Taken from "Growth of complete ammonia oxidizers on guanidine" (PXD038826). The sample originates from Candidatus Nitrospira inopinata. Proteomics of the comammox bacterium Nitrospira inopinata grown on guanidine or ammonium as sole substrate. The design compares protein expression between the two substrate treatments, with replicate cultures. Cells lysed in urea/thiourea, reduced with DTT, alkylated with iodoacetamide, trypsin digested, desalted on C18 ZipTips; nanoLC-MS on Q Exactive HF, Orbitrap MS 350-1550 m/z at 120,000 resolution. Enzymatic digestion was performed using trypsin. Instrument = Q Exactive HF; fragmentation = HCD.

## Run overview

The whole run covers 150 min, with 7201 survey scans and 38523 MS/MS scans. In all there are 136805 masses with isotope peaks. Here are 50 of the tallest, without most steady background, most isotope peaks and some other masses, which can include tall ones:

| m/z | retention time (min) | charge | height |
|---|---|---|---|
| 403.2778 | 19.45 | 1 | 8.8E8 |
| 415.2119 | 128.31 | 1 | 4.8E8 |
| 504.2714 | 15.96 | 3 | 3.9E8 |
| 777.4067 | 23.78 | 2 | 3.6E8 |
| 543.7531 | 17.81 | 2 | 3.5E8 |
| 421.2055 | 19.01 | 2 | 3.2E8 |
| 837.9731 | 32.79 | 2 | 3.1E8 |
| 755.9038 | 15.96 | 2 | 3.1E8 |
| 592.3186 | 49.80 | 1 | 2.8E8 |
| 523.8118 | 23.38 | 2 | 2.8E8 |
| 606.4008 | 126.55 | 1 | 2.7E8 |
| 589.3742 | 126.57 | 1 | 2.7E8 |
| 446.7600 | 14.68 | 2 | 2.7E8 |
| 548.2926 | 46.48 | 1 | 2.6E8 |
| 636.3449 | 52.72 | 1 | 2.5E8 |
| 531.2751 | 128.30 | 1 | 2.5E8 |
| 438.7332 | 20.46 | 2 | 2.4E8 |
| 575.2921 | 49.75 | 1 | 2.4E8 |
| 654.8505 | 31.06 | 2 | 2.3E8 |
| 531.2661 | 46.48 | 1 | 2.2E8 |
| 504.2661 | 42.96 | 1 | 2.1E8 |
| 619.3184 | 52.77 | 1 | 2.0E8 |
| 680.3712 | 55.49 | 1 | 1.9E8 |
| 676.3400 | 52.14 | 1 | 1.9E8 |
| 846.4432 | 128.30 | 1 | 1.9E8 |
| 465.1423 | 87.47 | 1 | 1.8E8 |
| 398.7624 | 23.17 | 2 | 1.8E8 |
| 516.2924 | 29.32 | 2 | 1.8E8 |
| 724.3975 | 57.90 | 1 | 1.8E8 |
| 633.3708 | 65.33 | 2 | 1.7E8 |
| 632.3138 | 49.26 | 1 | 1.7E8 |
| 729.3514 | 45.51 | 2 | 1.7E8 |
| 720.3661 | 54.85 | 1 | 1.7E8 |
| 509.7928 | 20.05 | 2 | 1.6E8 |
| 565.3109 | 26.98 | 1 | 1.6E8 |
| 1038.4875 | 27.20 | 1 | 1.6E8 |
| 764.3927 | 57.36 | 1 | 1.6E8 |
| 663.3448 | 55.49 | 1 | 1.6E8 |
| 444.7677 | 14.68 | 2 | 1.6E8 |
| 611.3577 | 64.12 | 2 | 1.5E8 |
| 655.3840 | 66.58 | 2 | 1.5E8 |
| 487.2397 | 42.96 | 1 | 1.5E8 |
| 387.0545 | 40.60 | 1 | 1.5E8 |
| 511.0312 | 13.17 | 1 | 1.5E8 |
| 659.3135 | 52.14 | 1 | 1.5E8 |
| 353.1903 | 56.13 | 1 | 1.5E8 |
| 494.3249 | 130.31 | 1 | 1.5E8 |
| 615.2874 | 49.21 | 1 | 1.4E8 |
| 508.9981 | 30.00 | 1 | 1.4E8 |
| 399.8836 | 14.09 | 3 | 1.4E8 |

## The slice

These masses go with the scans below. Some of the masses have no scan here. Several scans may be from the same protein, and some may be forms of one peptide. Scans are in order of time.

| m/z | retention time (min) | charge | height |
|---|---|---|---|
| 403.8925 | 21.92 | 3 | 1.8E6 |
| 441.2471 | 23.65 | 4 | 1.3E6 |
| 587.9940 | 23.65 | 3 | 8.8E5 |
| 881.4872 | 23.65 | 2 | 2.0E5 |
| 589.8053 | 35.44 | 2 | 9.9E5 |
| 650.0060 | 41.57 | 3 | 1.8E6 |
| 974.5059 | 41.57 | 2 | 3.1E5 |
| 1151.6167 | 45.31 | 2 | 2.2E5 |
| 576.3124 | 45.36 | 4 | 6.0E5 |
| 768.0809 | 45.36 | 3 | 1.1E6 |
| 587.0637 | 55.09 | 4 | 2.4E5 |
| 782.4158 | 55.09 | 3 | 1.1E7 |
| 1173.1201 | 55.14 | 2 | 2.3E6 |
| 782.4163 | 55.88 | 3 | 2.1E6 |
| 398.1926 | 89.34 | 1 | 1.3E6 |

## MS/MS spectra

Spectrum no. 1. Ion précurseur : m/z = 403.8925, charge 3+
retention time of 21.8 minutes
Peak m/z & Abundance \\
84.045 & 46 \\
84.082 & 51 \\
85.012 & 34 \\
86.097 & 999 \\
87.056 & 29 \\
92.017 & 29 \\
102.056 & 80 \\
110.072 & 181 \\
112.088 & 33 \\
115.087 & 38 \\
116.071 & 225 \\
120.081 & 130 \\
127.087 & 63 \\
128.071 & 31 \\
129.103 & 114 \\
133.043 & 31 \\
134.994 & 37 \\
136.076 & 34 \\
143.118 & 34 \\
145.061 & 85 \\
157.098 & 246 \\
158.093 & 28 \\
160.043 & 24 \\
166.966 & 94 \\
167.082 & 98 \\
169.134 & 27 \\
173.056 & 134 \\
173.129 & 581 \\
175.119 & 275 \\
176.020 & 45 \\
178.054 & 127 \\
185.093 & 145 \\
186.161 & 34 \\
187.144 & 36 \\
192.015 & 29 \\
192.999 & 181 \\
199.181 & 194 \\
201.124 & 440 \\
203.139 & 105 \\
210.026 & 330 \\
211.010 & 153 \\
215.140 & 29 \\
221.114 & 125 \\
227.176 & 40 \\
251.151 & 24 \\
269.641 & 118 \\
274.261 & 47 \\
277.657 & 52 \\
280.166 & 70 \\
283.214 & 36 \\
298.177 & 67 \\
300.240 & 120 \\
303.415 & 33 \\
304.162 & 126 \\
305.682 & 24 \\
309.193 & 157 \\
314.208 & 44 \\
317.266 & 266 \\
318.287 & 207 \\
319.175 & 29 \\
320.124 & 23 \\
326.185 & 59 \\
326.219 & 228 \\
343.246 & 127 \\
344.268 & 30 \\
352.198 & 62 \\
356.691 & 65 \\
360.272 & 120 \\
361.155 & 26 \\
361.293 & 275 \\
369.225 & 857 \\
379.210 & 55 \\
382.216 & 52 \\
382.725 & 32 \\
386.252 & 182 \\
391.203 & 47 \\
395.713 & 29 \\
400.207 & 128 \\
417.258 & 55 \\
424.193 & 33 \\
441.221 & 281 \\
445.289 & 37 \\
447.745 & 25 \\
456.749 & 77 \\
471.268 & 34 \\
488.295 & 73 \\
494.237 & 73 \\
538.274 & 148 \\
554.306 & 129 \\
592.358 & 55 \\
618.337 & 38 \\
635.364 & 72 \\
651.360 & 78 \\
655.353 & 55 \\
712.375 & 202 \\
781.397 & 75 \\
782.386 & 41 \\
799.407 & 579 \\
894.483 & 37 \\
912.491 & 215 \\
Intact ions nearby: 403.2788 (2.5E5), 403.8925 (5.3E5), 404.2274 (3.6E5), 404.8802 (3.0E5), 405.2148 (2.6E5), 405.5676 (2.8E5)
Peaks accounted for:
ion	m/z
imm. E-18	84.045
imm. L/I	86.097
imm. E	102.056
imm. H	110.072
imm. R-17	112.088
a2	157.098
y1-17	158.093
b2-18	167.082
y1	175.119
b2	185.093
y3^2	221.114
y4^2	277.657
b3-18	280.166
b3	298.177
y2	304.162
int SLL	314.208
y5-18^2	319.175
int TLH	352.198
y6^2	356.691
y7-18^2	391.203
y7^2	400.207
y3-17	424.193
y3	441.221
y8-18^2	447.745
y8^2	456.749
y4	554.306
y5	655.353
y6	712.375
y7-18	781.397
y7-17	782.386
y7	799.407
y8-18	894.483
y8	912.491
Leading candidate: PSLLSGTLHER
Confidence in the match: 99%
Protein: Nitroreductase (NITINOP_0163, A0A0S4KL71, Candidatus Nitrospira)

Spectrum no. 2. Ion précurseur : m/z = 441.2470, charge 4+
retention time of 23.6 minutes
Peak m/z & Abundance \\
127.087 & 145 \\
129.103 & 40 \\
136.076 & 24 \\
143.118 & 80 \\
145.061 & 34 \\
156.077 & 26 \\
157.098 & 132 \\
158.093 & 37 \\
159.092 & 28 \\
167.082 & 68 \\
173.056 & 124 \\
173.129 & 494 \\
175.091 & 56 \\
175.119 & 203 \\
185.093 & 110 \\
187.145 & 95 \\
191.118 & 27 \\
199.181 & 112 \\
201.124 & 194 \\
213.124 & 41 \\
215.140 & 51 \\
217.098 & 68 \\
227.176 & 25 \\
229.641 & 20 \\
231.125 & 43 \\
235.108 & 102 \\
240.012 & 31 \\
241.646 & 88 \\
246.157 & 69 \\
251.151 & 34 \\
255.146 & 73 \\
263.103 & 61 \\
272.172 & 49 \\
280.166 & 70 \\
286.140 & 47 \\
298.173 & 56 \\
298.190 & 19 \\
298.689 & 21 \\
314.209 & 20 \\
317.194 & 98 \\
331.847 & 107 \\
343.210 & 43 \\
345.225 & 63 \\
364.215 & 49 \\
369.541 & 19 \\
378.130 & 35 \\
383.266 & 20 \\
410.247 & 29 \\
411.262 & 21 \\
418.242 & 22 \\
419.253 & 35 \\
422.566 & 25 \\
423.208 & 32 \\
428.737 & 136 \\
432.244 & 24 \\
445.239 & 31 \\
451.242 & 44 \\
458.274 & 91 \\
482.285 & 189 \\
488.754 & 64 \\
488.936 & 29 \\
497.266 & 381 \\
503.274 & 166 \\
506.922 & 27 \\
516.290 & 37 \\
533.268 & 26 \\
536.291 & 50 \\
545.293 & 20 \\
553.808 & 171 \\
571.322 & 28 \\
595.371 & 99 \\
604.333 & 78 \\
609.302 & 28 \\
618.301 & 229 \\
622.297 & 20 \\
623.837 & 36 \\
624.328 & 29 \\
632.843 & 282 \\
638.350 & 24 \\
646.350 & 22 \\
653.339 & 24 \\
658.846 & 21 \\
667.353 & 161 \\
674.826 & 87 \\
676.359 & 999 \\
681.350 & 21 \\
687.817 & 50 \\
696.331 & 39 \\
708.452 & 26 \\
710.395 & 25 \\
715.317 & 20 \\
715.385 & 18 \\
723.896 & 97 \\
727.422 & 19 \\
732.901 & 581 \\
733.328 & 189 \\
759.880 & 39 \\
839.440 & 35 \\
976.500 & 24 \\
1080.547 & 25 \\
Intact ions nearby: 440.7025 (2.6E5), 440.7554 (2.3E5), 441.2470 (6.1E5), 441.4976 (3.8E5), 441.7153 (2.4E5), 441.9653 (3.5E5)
Compared with scan 1, this peptide measures about 552.30 Da heavier. Recurring here: scan 1's b2, b3 and y1. Moved by the same mass, divided by the ion's charge: that scan's y3^2 to 497.266 (y8^2 here), y4^2 to 553.808 (y9^2 here), y6^2 to 632.843 (y11^2 here), y7^2 to 676.359 (y12^2 here), y8^2 to 732.901 (y13^2 here).
Peaks accounted for:
ion	m/z
int SG	145.061
a2	157.098
y1-17	158.093
b2-18	167.082
int SL-28	173.129
y1	175.119
b2	185.093
int TL-28	187.145
int LL-28	199.181
int SL	201.124
int TL	215.140
int LL	227.176
int LH	251.151
y2-17	255.146
y2	272.172
b3-18	280.166
b3	298.173
int SLL	314.209
y8^3	331.847
y3	343.210
y6^2	364.215
y9^3	369.541
a4	383.266
b4	411.262
int HER	423.208
y7^2	428.737
y12^3	451.242
y8-17^2	488.754
y13^3	488.936
y8^2	497.266
y9-17^2	545.293
y9^2	553.808
y5	571.322
y10^2	604.333
y11-18^2	623.837
y11-17^2	624.328
y11^2	632.843
b7-18	638.350
y12-18^2	667.353
y12^2	676.359
y13-18^2	723.896
y6	727.422
y13^2	732.901
y7-17	839.440
y8-17	976.500
Leading candidate: PSLLSGTLHEREVAPR
Confidence in the match: 99%
Protein: Nitroreductase (NITINOP_0163, A0A0S4KL71, Candidatus Nitrospira)

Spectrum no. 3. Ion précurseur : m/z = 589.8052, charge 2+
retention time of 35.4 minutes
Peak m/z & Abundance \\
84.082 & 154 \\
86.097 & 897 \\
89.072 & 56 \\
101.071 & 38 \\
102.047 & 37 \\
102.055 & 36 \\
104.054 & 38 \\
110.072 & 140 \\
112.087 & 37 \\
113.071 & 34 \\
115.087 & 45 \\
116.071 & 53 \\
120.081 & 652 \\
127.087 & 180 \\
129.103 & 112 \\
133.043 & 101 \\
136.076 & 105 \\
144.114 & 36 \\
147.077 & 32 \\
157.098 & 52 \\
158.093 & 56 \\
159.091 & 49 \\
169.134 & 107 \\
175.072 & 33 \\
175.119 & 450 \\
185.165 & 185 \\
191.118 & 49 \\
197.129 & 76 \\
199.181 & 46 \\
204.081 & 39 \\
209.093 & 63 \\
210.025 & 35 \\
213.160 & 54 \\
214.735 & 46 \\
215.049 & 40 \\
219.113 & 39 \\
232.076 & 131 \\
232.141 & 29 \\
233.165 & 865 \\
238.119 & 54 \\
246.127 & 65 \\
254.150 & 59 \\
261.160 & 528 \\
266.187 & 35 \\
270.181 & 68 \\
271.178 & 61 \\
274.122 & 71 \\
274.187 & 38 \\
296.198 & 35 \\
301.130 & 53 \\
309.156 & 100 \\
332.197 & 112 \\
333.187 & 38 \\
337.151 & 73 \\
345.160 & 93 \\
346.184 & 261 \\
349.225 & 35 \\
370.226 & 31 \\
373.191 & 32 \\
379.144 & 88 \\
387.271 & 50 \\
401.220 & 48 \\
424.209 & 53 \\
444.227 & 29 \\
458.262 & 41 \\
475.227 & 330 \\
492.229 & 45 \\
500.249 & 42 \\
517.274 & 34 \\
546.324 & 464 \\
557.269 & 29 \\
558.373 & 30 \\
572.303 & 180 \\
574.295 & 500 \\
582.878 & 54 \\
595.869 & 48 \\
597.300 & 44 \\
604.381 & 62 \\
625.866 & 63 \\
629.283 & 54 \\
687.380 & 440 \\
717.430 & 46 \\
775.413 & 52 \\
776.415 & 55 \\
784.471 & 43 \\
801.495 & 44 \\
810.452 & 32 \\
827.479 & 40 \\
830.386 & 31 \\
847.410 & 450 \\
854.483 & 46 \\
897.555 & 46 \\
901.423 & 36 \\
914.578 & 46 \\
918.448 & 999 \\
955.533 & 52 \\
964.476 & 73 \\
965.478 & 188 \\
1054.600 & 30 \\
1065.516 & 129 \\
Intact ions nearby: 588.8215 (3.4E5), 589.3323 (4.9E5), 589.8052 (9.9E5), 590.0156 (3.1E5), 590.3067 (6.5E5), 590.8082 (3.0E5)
Peaks accounted for:
ion	m/z
imm. L/I	86.097
imm. E	102.055
imm. R-17	112.087
imm. F	120.081
imm. C(cam)	133.043
y1-17	158.093
y1	175.119
int LV-28	185.165
int FA-28	191.118
int AC(cam)-28	204.081
int LV	213.160
int FA	219.113
int AC(cam)	232.076
a2	233.165
int C(cam)L-28	246.127
b2	261.160
int C(cam)L	274.122
b3	332.197
int AC(cam)L	345.160
y3	346.184
int C(cam)LV	373.191
int FAC(cam)	379.144
y7^2	424.209
int AC(cam)LV	444.227
y4	475.227
b4	492.229
y5-17	557.269
y5	574.295
y6	687.380
y7-17	830.386
y7	847.410
y8-17	901.423
y8	918.448
y9	1065.516
Leading candidate: LFAC(cam)LVEGNR
Confidence in the match: 99%
Protein: Nitroreductase (NITINOP_0163, A0A0S4KL71, Candidatus Nitrospira)

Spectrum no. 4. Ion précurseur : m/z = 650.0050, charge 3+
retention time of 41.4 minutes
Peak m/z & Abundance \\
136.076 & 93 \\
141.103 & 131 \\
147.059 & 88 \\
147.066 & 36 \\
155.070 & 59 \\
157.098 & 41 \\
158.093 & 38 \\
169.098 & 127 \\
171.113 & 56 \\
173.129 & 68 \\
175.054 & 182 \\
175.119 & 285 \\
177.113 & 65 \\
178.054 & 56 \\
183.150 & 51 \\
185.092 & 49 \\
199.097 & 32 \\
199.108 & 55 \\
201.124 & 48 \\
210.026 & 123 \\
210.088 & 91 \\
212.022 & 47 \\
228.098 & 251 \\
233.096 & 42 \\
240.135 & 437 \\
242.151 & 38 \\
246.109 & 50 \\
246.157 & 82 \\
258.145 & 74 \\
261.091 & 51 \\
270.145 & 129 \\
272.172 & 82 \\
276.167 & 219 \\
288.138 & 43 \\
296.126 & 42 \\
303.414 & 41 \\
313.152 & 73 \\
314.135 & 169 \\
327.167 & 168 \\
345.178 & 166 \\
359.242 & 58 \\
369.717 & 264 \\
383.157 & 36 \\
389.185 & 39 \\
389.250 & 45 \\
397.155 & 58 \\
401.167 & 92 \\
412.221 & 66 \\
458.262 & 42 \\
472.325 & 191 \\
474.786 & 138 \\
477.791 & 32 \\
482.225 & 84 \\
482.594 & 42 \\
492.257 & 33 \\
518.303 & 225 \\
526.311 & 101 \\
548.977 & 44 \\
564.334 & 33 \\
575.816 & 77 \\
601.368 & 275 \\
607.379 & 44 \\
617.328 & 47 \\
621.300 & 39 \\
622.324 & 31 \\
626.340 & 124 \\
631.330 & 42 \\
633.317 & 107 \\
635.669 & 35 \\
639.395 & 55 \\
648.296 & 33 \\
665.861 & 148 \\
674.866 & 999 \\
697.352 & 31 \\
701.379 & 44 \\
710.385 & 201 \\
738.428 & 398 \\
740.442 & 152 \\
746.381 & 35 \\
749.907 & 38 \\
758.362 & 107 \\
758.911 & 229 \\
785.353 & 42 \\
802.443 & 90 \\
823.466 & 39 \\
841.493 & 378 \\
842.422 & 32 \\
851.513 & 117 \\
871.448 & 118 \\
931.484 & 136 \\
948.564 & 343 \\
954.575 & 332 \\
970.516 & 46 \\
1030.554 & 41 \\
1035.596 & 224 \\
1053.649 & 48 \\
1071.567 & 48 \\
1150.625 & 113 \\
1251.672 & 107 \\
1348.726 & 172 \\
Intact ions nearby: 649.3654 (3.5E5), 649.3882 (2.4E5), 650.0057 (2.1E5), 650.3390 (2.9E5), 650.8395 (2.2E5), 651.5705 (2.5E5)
Peaks accounted for:
ion	m/z
int PA-28	141.103
int SP-28	157.098
y1-17	158.093
int PA	169.098
int PT-28	171.113
y1	175.119
int SP	185.092
int PT	199.108
a2	233.096
y2	246.157
b2	261.091
int APT	270.145
int PTD-18	296.126
int PTD	314.135
y3	359.242
y6^2	369.717
int PTDS	401.167
y4	472.325
y8^2	474.786
int PAPTD	482.225
y9^2	518.303
y10^2	575.816
y5	601.368
y11^2	626.340
y12-18^2	665.861
y12^2	674.866
y13-18^2	701.379
y13^2	710.385
y6	738.428
y14-18^2	749.907
y14^2	758.911
y7	851.513
y8	948.564
y9	1035.596
y10	1150.625
y11	1251.672
y12	1348.726
Leading candidate: MEK(carb)PAPTDSPIHELLAR
Confidence in the match: 85%
Alternative assignments: (carb)-MEKPAPTDSPIHELLAR (5%)
These differ only in where the modification sits.
Protein: Nitroreductase (NITINOP_0163, A0A0S4KL71, Candidatus Nitrospira)

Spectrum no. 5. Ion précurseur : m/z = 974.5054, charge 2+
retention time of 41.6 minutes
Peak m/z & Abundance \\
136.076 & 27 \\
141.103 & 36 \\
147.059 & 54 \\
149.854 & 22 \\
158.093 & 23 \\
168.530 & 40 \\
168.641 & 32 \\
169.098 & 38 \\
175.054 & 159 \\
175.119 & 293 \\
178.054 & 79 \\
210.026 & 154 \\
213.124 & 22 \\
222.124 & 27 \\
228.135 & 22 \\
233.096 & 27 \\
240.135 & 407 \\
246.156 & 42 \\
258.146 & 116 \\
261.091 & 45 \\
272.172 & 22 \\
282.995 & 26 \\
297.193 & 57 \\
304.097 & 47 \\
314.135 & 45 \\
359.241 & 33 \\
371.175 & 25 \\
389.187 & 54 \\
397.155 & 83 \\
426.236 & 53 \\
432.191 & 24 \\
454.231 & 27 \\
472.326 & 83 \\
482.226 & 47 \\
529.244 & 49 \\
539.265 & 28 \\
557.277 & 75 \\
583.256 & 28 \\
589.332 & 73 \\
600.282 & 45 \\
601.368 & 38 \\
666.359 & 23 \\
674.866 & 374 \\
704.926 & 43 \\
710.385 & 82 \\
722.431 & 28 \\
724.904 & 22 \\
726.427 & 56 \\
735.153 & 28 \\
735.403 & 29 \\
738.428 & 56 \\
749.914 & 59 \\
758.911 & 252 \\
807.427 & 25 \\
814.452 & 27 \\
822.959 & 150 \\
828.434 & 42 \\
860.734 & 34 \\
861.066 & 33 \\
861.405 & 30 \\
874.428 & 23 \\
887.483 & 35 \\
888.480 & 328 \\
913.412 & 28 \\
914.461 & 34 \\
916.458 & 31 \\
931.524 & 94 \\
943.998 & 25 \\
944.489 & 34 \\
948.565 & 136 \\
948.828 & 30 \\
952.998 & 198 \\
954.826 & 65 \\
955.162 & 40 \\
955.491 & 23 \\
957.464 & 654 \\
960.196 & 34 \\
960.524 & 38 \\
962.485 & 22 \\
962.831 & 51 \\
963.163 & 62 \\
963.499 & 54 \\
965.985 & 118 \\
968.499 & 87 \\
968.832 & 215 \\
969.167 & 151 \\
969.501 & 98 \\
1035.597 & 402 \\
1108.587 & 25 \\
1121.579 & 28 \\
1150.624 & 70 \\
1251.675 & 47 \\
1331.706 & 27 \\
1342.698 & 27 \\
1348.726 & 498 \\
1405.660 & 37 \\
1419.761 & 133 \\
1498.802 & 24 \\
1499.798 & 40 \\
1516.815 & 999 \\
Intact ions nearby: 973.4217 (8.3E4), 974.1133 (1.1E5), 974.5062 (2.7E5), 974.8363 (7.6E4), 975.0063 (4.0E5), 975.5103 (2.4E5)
The same neutral mass as scan 4, at another charge and at about the same time. A modification may sit on another residue here, which would move the fragments between the two sites. Shared peaks include that scan's y8, y9, y10, y11, y12, y12^2, y13^2 and y14^2.
Peaks accounted for:
ion	m/z
int PA-28	141.103
a1	147.059
y1-17	158.093
int PA	169.098
b1	175.054
y1	175.119
int EK-18	240.135
y2	246.156
int EK	258.146
int KPA	297.193
b2	304.097
int PTD	314.135
y3	359.241
int EKPA	426.236
b3	432.191
y4	472.326
int PAPTD	482.226
b4	529.244
b5-17	583.256
b5	600.282
y5	601.368
y12-17^2	666.359
y12^2	674.866
y13^2	710.385
y6	738.428
y14^2	758.911
y15-17^2	814.452
y15^2	822.959
y16^2	887.483
b8	913.412
y8	948.565
precursor-17^2	965.985
y9	1035.597
y10	1150.624
y11	1251.675
y12-17	1331.706
y12	1348.726
y13	1419.761
y14-18	1498.802
y14-17	1499.798
y14	1516.815
Leading candidate: (carb)-MEKPAPTDSPIHELLAR
Confidence in the match: 90%
Protein: Nitroreductase (NITINOP_0163, A0A0S4KL71, Candidatus Nitrospira)

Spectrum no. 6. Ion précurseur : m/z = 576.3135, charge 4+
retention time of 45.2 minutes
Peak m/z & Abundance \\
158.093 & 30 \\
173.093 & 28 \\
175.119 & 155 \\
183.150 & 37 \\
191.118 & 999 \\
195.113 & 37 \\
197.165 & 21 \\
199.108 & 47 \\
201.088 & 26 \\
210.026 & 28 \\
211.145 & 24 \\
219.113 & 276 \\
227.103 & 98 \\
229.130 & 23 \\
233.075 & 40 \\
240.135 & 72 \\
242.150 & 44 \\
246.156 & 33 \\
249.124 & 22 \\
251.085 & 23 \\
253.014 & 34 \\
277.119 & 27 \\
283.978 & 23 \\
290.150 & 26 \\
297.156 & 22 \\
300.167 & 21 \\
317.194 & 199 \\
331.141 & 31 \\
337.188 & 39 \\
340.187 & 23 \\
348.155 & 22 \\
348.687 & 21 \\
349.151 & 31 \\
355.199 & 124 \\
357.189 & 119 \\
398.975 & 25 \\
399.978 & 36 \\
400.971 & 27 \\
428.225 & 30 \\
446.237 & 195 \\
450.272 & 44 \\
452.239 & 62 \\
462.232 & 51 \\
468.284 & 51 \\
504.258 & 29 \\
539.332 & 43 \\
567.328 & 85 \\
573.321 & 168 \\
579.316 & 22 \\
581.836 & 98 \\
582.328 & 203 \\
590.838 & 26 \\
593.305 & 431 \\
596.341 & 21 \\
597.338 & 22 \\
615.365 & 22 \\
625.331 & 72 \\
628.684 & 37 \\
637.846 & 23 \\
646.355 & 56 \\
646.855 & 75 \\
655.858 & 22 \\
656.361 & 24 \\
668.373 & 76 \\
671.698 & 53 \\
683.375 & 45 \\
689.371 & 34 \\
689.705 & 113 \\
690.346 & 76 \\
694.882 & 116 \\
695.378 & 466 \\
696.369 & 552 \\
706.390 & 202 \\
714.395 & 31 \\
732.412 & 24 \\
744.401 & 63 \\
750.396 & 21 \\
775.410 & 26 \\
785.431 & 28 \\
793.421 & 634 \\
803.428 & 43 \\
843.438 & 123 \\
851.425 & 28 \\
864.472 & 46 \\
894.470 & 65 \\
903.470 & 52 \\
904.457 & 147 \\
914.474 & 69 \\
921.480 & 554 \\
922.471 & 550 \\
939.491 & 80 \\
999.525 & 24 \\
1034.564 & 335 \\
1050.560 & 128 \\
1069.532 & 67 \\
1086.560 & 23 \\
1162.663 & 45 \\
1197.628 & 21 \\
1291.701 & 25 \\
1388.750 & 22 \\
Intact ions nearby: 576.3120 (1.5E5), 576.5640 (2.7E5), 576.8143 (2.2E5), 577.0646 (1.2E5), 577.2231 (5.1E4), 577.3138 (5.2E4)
Peaks accounted for:
ion	m/z
y1-17	158.093
int AE-28	173.093
y1	175.119
int PI-28	183.150
a2	191.118
int EP-28	199.108
int AE	201.088
int PI	211.145
b2	219.113
int EP	227.103
y2-17	229.130
int LQ	242.150
y2	246.156
int FE-28	249.124
int FE	277.119
b3	290.150
y5^2	297.156
y3-17	300.167
y3	317.194
int PEK-18	337.188
int PIE	340.187
int FAE	348.155
int PEK	355.199
int AER	357.189
y4-18	428.225
y4	446.237
y8-18^2	452.239
int PEKL	468.284
int FAER	504.258
y10-17^2	573.321
y10^2	581.836
y5	593.305
int PEKLQ	596.341
y16^3	628.684
y11-17^2	637.846
y11^2	646.355
y11^2 iso1	646.855
y17^3	671.698
int PEKLQS	683.375
y12^2	694.882
y18^3	695.378
y6	706.390
y19^3	744.401
y13-18^2	750.396
y7-18	775.410
b7	785.431
y7	793.421
y15^2	864.472
y8-18	903.470
y8-17	904.457
b8	914.474
y8	921.480
y9	1034.564
y10	1162.663
y11	1291.701
y12	1388.750
Leading candidate: AFAERPIEPEKLQSLFEAAR
Confidence in the match: 99%
Protein: Nitroreductase (NITINOP_0163, A0A0S4KL71, Candidatus Nitrospira)

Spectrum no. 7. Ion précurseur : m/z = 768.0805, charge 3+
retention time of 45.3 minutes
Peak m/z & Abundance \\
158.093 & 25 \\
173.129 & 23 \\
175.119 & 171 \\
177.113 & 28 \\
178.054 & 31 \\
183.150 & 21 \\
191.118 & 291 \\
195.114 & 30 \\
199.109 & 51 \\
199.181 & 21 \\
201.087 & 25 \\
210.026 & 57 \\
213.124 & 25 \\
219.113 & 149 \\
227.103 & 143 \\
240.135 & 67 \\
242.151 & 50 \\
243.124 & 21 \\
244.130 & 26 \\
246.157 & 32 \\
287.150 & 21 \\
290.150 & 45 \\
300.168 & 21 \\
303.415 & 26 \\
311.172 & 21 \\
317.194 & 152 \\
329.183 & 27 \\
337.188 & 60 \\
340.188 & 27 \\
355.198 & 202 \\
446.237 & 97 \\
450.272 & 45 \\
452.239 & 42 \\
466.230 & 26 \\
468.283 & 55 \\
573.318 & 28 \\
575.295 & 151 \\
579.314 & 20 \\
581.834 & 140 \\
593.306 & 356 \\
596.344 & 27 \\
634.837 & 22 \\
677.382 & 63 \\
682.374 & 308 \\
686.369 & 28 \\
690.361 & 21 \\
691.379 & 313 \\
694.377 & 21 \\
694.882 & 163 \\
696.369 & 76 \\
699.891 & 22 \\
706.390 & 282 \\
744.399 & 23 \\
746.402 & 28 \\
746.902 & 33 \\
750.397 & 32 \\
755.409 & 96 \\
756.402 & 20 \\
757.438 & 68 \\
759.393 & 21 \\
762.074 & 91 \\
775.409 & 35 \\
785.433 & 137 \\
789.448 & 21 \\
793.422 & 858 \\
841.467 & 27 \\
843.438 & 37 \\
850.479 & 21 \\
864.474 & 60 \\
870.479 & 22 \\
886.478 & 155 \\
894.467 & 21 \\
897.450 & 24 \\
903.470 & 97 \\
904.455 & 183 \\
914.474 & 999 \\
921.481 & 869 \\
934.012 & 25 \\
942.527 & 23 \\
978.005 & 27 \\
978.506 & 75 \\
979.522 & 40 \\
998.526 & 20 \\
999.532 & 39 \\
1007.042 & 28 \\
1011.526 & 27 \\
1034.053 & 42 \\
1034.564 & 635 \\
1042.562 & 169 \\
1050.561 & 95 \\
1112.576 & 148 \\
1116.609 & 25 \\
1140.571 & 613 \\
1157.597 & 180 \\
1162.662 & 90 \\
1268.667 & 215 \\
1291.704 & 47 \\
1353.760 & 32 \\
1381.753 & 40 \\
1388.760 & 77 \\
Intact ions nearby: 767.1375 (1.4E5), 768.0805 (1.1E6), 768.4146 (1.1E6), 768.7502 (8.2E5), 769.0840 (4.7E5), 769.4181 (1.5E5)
The same neutral mass as scan 6, in a different charge state and at about the same time. Recurring here: scan 6's y9, y10, y10^2, y11, y12, y12^2, y15^2 and y19^3.
Peaks accounted for:
ion	m/z
y1-17	158.093
y1	175.119
a2	191.118
int EP-28	199.109
int AE	201.087
b2	219.113
int EP	227.103
int LQ	242.151
y2	246.157
b3	290.150
y3-17	300.168
int LQS-18	311.172
y3	317.194
int LQS	329.183
int PEK-18	337.188
int PIE	340.188
int PEK	355.198
y4	446.237
y8-18^2	452.239
int PEKL	468.283
y10-17^2	573.318
b5	575.295
y10^2	581.834
y5	593.306
int PEKLQ	596.344
b11^2	634.837
b12-18^2	682.374
y12-17^2	686.369
b12^2	691.379
int PIEPEK	694.377
y12^2	694.882
y6	706.390
y19^3	744.399
b13-18^2	746.402
b13-17^2	746.902
y13-18^2	750.397
b13^2	755.409
a7	757.438
precursor-18^3	762.074
y7-18	775.409
b7	785.433
y7	793.422
y15^2	864.474
a8	886.478
b8-17	897.450
y8-18	903.470
y8-17	904.455
b8	914.474
y8	921.481
y16-17^2	934.012
y16^2	942.527
y17-17^2	998.526
y17^2	1007.042
b9	1011.526
y18-17^2	1034.053
y9	1034.564
y18^2	1042.562
a10	1112.576
b10	1140.571
y10	1162.662
b11	1268.667
y11	1291.704
a12	1353.760
b12	1381.753
y12	1388.760
Leading candidate: AFAERPIEPEKLQSLFEAAR
Confidence in the match: 99%
Protein: Nitroreductase (NITINOP_0163, A0A0S4KL71, Candidatus Nitrospira)

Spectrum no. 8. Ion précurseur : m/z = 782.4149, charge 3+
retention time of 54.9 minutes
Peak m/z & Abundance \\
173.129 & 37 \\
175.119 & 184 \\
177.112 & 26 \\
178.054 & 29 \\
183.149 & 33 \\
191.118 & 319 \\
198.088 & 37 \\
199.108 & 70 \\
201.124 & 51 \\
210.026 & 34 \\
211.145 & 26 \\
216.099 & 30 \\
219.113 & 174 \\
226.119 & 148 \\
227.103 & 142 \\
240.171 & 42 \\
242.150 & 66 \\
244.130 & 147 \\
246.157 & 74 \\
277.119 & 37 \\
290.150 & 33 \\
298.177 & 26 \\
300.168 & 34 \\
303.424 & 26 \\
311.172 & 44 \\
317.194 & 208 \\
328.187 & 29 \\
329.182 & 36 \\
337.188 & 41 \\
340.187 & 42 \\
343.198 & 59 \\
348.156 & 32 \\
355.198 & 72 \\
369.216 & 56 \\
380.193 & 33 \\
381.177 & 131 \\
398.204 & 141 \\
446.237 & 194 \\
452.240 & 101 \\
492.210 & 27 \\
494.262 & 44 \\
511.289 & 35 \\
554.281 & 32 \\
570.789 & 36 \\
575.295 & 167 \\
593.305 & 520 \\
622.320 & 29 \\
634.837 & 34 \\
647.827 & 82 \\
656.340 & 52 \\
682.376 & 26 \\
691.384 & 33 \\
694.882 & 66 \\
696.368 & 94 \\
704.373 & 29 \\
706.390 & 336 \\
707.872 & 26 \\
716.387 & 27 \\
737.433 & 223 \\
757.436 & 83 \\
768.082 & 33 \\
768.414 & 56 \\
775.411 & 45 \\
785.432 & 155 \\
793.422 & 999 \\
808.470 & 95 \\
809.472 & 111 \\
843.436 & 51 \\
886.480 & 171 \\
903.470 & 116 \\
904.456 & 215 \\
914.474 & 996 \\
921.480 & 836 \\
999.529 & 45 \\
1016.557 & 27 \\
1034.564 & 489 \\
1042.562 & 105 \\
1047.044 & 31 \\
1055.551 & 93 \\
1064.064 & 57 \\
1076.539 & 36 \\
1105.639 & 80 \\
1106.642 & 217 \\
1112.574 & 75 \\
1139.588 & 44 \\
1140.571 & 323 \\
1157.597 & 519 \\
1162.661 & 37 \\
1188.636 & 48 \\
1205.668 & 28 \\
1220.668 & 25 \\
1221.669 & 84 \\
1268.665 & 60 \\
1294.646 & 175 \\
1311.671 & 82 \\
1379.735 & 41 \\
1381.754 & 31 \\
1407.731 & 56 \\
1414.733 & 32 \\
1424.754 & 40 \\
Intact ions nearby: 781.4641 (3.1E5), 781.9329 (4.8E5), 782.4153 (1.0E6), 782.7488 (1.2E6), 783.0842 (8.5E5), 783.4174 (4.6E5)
Compared with scan 6, this peptide measures about 43.00 Da heavier. Shared peaks include that scan's y2, y3, y4, y5, y6, y7, y8 and y9. Moved by the same mass, divided by the ion's charge: scan 6's y10 to 1205.668, y12^2 to 716.387.
Peaks accounted for:
ion	m/z
int SL-28	173.129
y1	175.119
int PI-28	183.149
a2	191.118
int QS-18	198.088
int EP-28	199.108
int SL	201.124
int PI	211.145
int QS	216.099
b2	219.113
int EP	227.103
int LQ	242.150
y2	246.157
int FE	277.119
b3	290.150
y3-17	300.168
int LQS-18	311.172
y3	317.194
int LQS	329.182
int PIE	340.187
int FAE	348.156
int PEK(carb)-18	380.193
int PEK(carb)	398.204
y4	446.237
y8-18^2	452.240
int PEK(carb)L	511.289
b10^2	570.789
b5	575.295
y5	593.305
b11-17^2	647.827
b11^2	656.340
b12-17^2	704.373
y6	706.390
y12-17^2	707.872
y12^2	716.387
a7	757.436
y7-18	775.411
b7	785.432
y7	793.422
a8	886.480
y8-18	903.470
y8-17	904.456
b8	914.474
y8	921.480
y9-18	1016.557
y9	1034.564
y18-17^2	1055.551
y18^2	1064.064
a10	1112.574
b10	1140.571
y10-17	1188.636
y10	1205.668
b11-17	1294.646
b11	1311.671
b12-17	1407.731
y12-17	1414.733
b12	1424.754
Leading candidate: AFAERPIEPEK(carb)LQSLFEAAR
Confidence in the match: 90%
Protein: Nitroreductase (NITINOP_0163, A0A0S4KL71, Candidatus Nitrospira)

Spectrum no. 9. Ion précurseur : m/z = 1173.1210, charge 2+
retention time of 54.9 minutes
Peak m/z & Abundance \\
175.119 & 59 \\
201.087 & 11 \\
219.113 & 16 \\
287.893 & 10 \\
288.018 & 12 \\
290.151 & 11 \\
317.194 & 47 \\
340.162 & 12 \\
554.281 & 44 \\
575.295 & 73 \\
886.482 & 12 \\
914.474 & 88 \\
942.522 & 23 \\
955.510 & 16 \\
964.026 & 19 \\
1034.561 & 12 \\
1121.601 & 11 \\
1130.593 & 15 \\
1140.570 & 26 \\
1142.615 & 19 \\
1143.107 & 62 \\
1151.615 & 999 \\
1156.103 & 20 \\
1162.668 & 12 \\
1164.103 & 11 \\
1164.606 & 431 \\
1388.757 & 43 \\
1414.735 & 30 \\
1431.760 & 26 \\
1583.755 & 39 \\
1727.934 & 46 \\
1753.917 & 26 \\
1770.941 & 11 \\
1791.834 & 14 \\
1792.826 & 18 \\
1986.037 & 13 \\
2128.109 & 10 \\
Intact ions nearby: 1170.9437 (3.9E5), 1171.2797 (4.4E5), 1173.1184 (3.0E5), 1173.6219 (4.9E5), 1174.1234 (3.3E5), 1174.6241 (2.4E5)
Peaks accounted for:
ion	m/z
y1	175.119
b2	219.113
b3	290.151
y3	317.194
b5	575.295
a8	886.482
b8	914.474
y16-17^2	955.510
y16^2	964.026
y9	1034.561
b10	1140.570
precursor-18^2	1164.103
precursor-17^2	1164.606
y12-17	1414.735
y12	1431.760
y15-17	1753.917
y15	1770.941
Leading candidate: AFAERPIEPEK(carb)LQSLFEAAR
Confidence in the match: 40%
Protein: Nitroreductase (NITINOP_0163, A0A0S4KL71, Candidatus Nitrospira), if the peptide is right

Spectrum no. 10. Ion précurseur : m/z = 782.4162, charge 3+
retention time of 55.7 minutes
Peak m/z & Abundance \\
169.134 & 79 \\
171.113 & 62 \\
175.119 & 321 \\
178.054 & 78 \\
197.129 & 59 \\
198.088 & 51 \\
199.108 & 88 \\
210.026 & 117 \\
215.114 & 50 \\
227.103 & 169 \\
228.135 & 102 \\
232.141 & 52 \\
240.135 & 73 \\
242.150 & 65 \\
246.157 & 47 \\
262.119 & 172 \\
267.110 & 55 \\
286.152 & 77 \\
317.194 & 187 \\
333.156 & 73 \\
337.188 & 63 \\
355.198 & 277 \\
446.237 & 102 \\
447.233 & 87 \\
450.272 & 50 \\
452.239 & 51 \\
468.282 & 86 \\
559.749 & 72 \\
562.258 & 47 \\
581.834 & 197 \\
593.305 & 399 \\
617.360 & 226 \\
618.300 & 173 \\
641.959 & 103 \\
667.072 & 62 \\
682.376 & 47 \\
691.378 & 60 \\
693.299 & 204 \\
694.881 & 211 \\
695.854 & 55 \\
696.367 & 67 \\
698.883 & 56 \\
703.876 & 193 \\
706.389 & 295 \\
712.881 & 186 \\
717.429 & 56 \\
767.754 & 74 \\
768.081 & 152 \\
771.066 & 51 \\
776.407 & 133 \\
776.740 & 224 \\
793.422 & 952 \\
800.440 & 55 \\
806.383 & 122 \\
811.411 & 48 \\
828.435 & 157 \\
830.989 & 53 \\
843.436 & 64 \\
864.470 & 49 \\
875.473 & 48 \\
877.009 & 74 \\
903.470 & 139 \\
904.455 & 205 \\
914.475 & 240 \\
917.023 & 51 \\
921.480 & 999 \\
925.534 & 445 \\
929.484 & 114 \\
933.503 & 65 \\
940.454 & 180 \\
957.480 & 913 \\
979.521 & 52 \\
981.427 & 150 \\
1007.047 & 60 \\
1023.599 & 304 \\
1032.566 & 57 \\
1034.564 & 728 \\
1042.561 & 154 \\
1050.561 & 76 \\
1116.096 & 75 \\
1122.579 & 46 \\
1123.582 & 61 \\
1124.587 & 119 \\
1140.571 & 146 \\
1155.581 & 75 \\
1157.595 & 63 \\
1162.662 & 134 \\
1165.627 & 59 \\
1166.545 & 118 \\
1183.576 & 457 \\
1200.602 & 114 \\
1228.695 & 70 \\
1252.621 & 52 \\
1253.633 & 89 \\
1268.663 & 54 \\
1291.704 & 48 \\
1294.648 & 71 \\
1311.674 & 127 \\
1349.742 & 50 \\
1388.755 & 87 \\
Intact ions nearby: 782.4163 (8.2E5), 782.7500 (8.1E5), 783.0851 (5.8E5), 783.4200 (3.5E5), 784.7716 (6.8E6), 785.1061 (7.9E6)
Same precursor as scan 8. A modification may sit on another residue here, which would move the fragments between the two sites. Shared peaks include that scan's y2, y3, y4, y5, y6, y7, y8 and y9.
Peaks accounted for:
ion	m/z
y1	175.119
int EP-28	199.108
int EP	227.103
int LQ	242.150
y2	246.157
b2	262.119
int ER	286.152
y3	317.194
b3	333.156
int PEK-18	337.188
int PEK	355.198
y4	446.237
y8-18^2	452.239
int PEKL	468.282
y10^2	581.834
y5	593.305
b5	618.300
y12^2	694.881
b12-18^2	703.876
y6	706.389
b12^2	712.881
precursor-18^3	776.407
precursor-17^3	776.740
y7	793.422
a7	800.440
b7-17	811.411
b7	828.435
y15^2	864.470
y8-18	903.470
y8-17	904.455
y8	921.480
a8	929.484
b8-17	940.454
b8	957.480
y17^2	1007.047
y9	1034.564
y18^2	1042.561
y19^2	1116.096
a10	1155.581
y10	1162.662
b10-17	1166.545
b10	1183.576
y11	1291.704
b11-17	1294.648
b11	1311.674
y12	1388.755
Leading candidate: (carb)-AFAERPIEPEKLQSLFEAAR
Confidence in the match: 90%
Protein: Nitroreductase (NITINOP_0163, A0A0S4KL71, Candidatus Nitrospira)

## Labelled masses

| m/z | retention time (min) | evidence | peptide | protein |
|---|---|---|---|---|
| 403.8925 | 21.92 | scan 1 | PSLLSGTLHER | Nitroreductase (A0A0S4KL71) |
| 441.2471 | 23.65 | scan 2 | PSLLSGTLHEREVAPR | Nitroreductase (A0A0S4KL71) |
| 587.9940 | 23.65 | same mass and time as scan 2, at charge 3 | PSLLSGTLHEREVAPR | Nitroreductase (A0A0S4KL71) |
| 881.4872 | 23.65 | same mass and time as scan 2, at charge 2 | PSLLSGTLHEREVAPR | Nitroreductase (A0A0S4KL71) |
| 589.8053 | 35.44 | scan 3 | LFAC(cam)LVEGNR | Nitroreductase (A0A0S4KL71) |
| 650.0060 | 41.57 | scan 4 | MEK(carb)PAPTDSPIHELLAR (site uncertain) | Nitroreductase (A0A0S4KL71) |
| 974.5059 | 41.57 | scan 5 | (carb)-MEKPAPTDSPIHELLAR | Nitroreductase (A0A0S4KL71) |
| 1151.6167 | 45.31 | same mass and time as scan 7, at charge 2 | AFAERPIEPEKLQSLFEAAR | Nitroreductase (A0A0S4KL71) |
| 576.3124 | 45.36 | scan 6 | AFAERPIEPEKLQSLFEAAR | Nitroreductase (A0A0S4KL71) |
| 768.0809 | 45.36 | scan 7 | AFAERPIEPEKLQSLFEAAR | Nitroreductase (A0A0S4KL71) |
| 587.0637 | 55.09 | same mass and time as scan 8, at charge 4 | AFAERPIEPEK(carb)LQSLFEAAR | Nitroreductase (A0A0S4KL71) |
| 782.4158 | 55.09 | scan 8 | AFAERPIEPEK(carb)LQSLFEAAR | Nitroreductase (A0A0S4KL71) |
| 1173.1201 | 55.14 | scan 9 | AFAERPIEPEK(carb)LQSLFEAAR (only a guess) | Nitroreductase (A0A0S4KL71), if the peptide is right |
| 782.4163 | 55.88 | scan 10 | (carb)-AFAERPIEPEKLQSLFEAAR | Nitroreductase (A0A0S4KL71) |
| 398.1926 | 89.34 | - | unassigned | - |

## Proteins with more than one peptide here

- Scans 1, 2, 3, 4, 5, 6, 7, 8 and 10: 5 peptides of Nitroreductase (NITINOP_0163, A0A0S4KL71, Candidatus Nitrospira). These scans cover residues 1-17, 23-42, 69-78 and 163-178 of its 200 residues. Scan 9 may belong here too.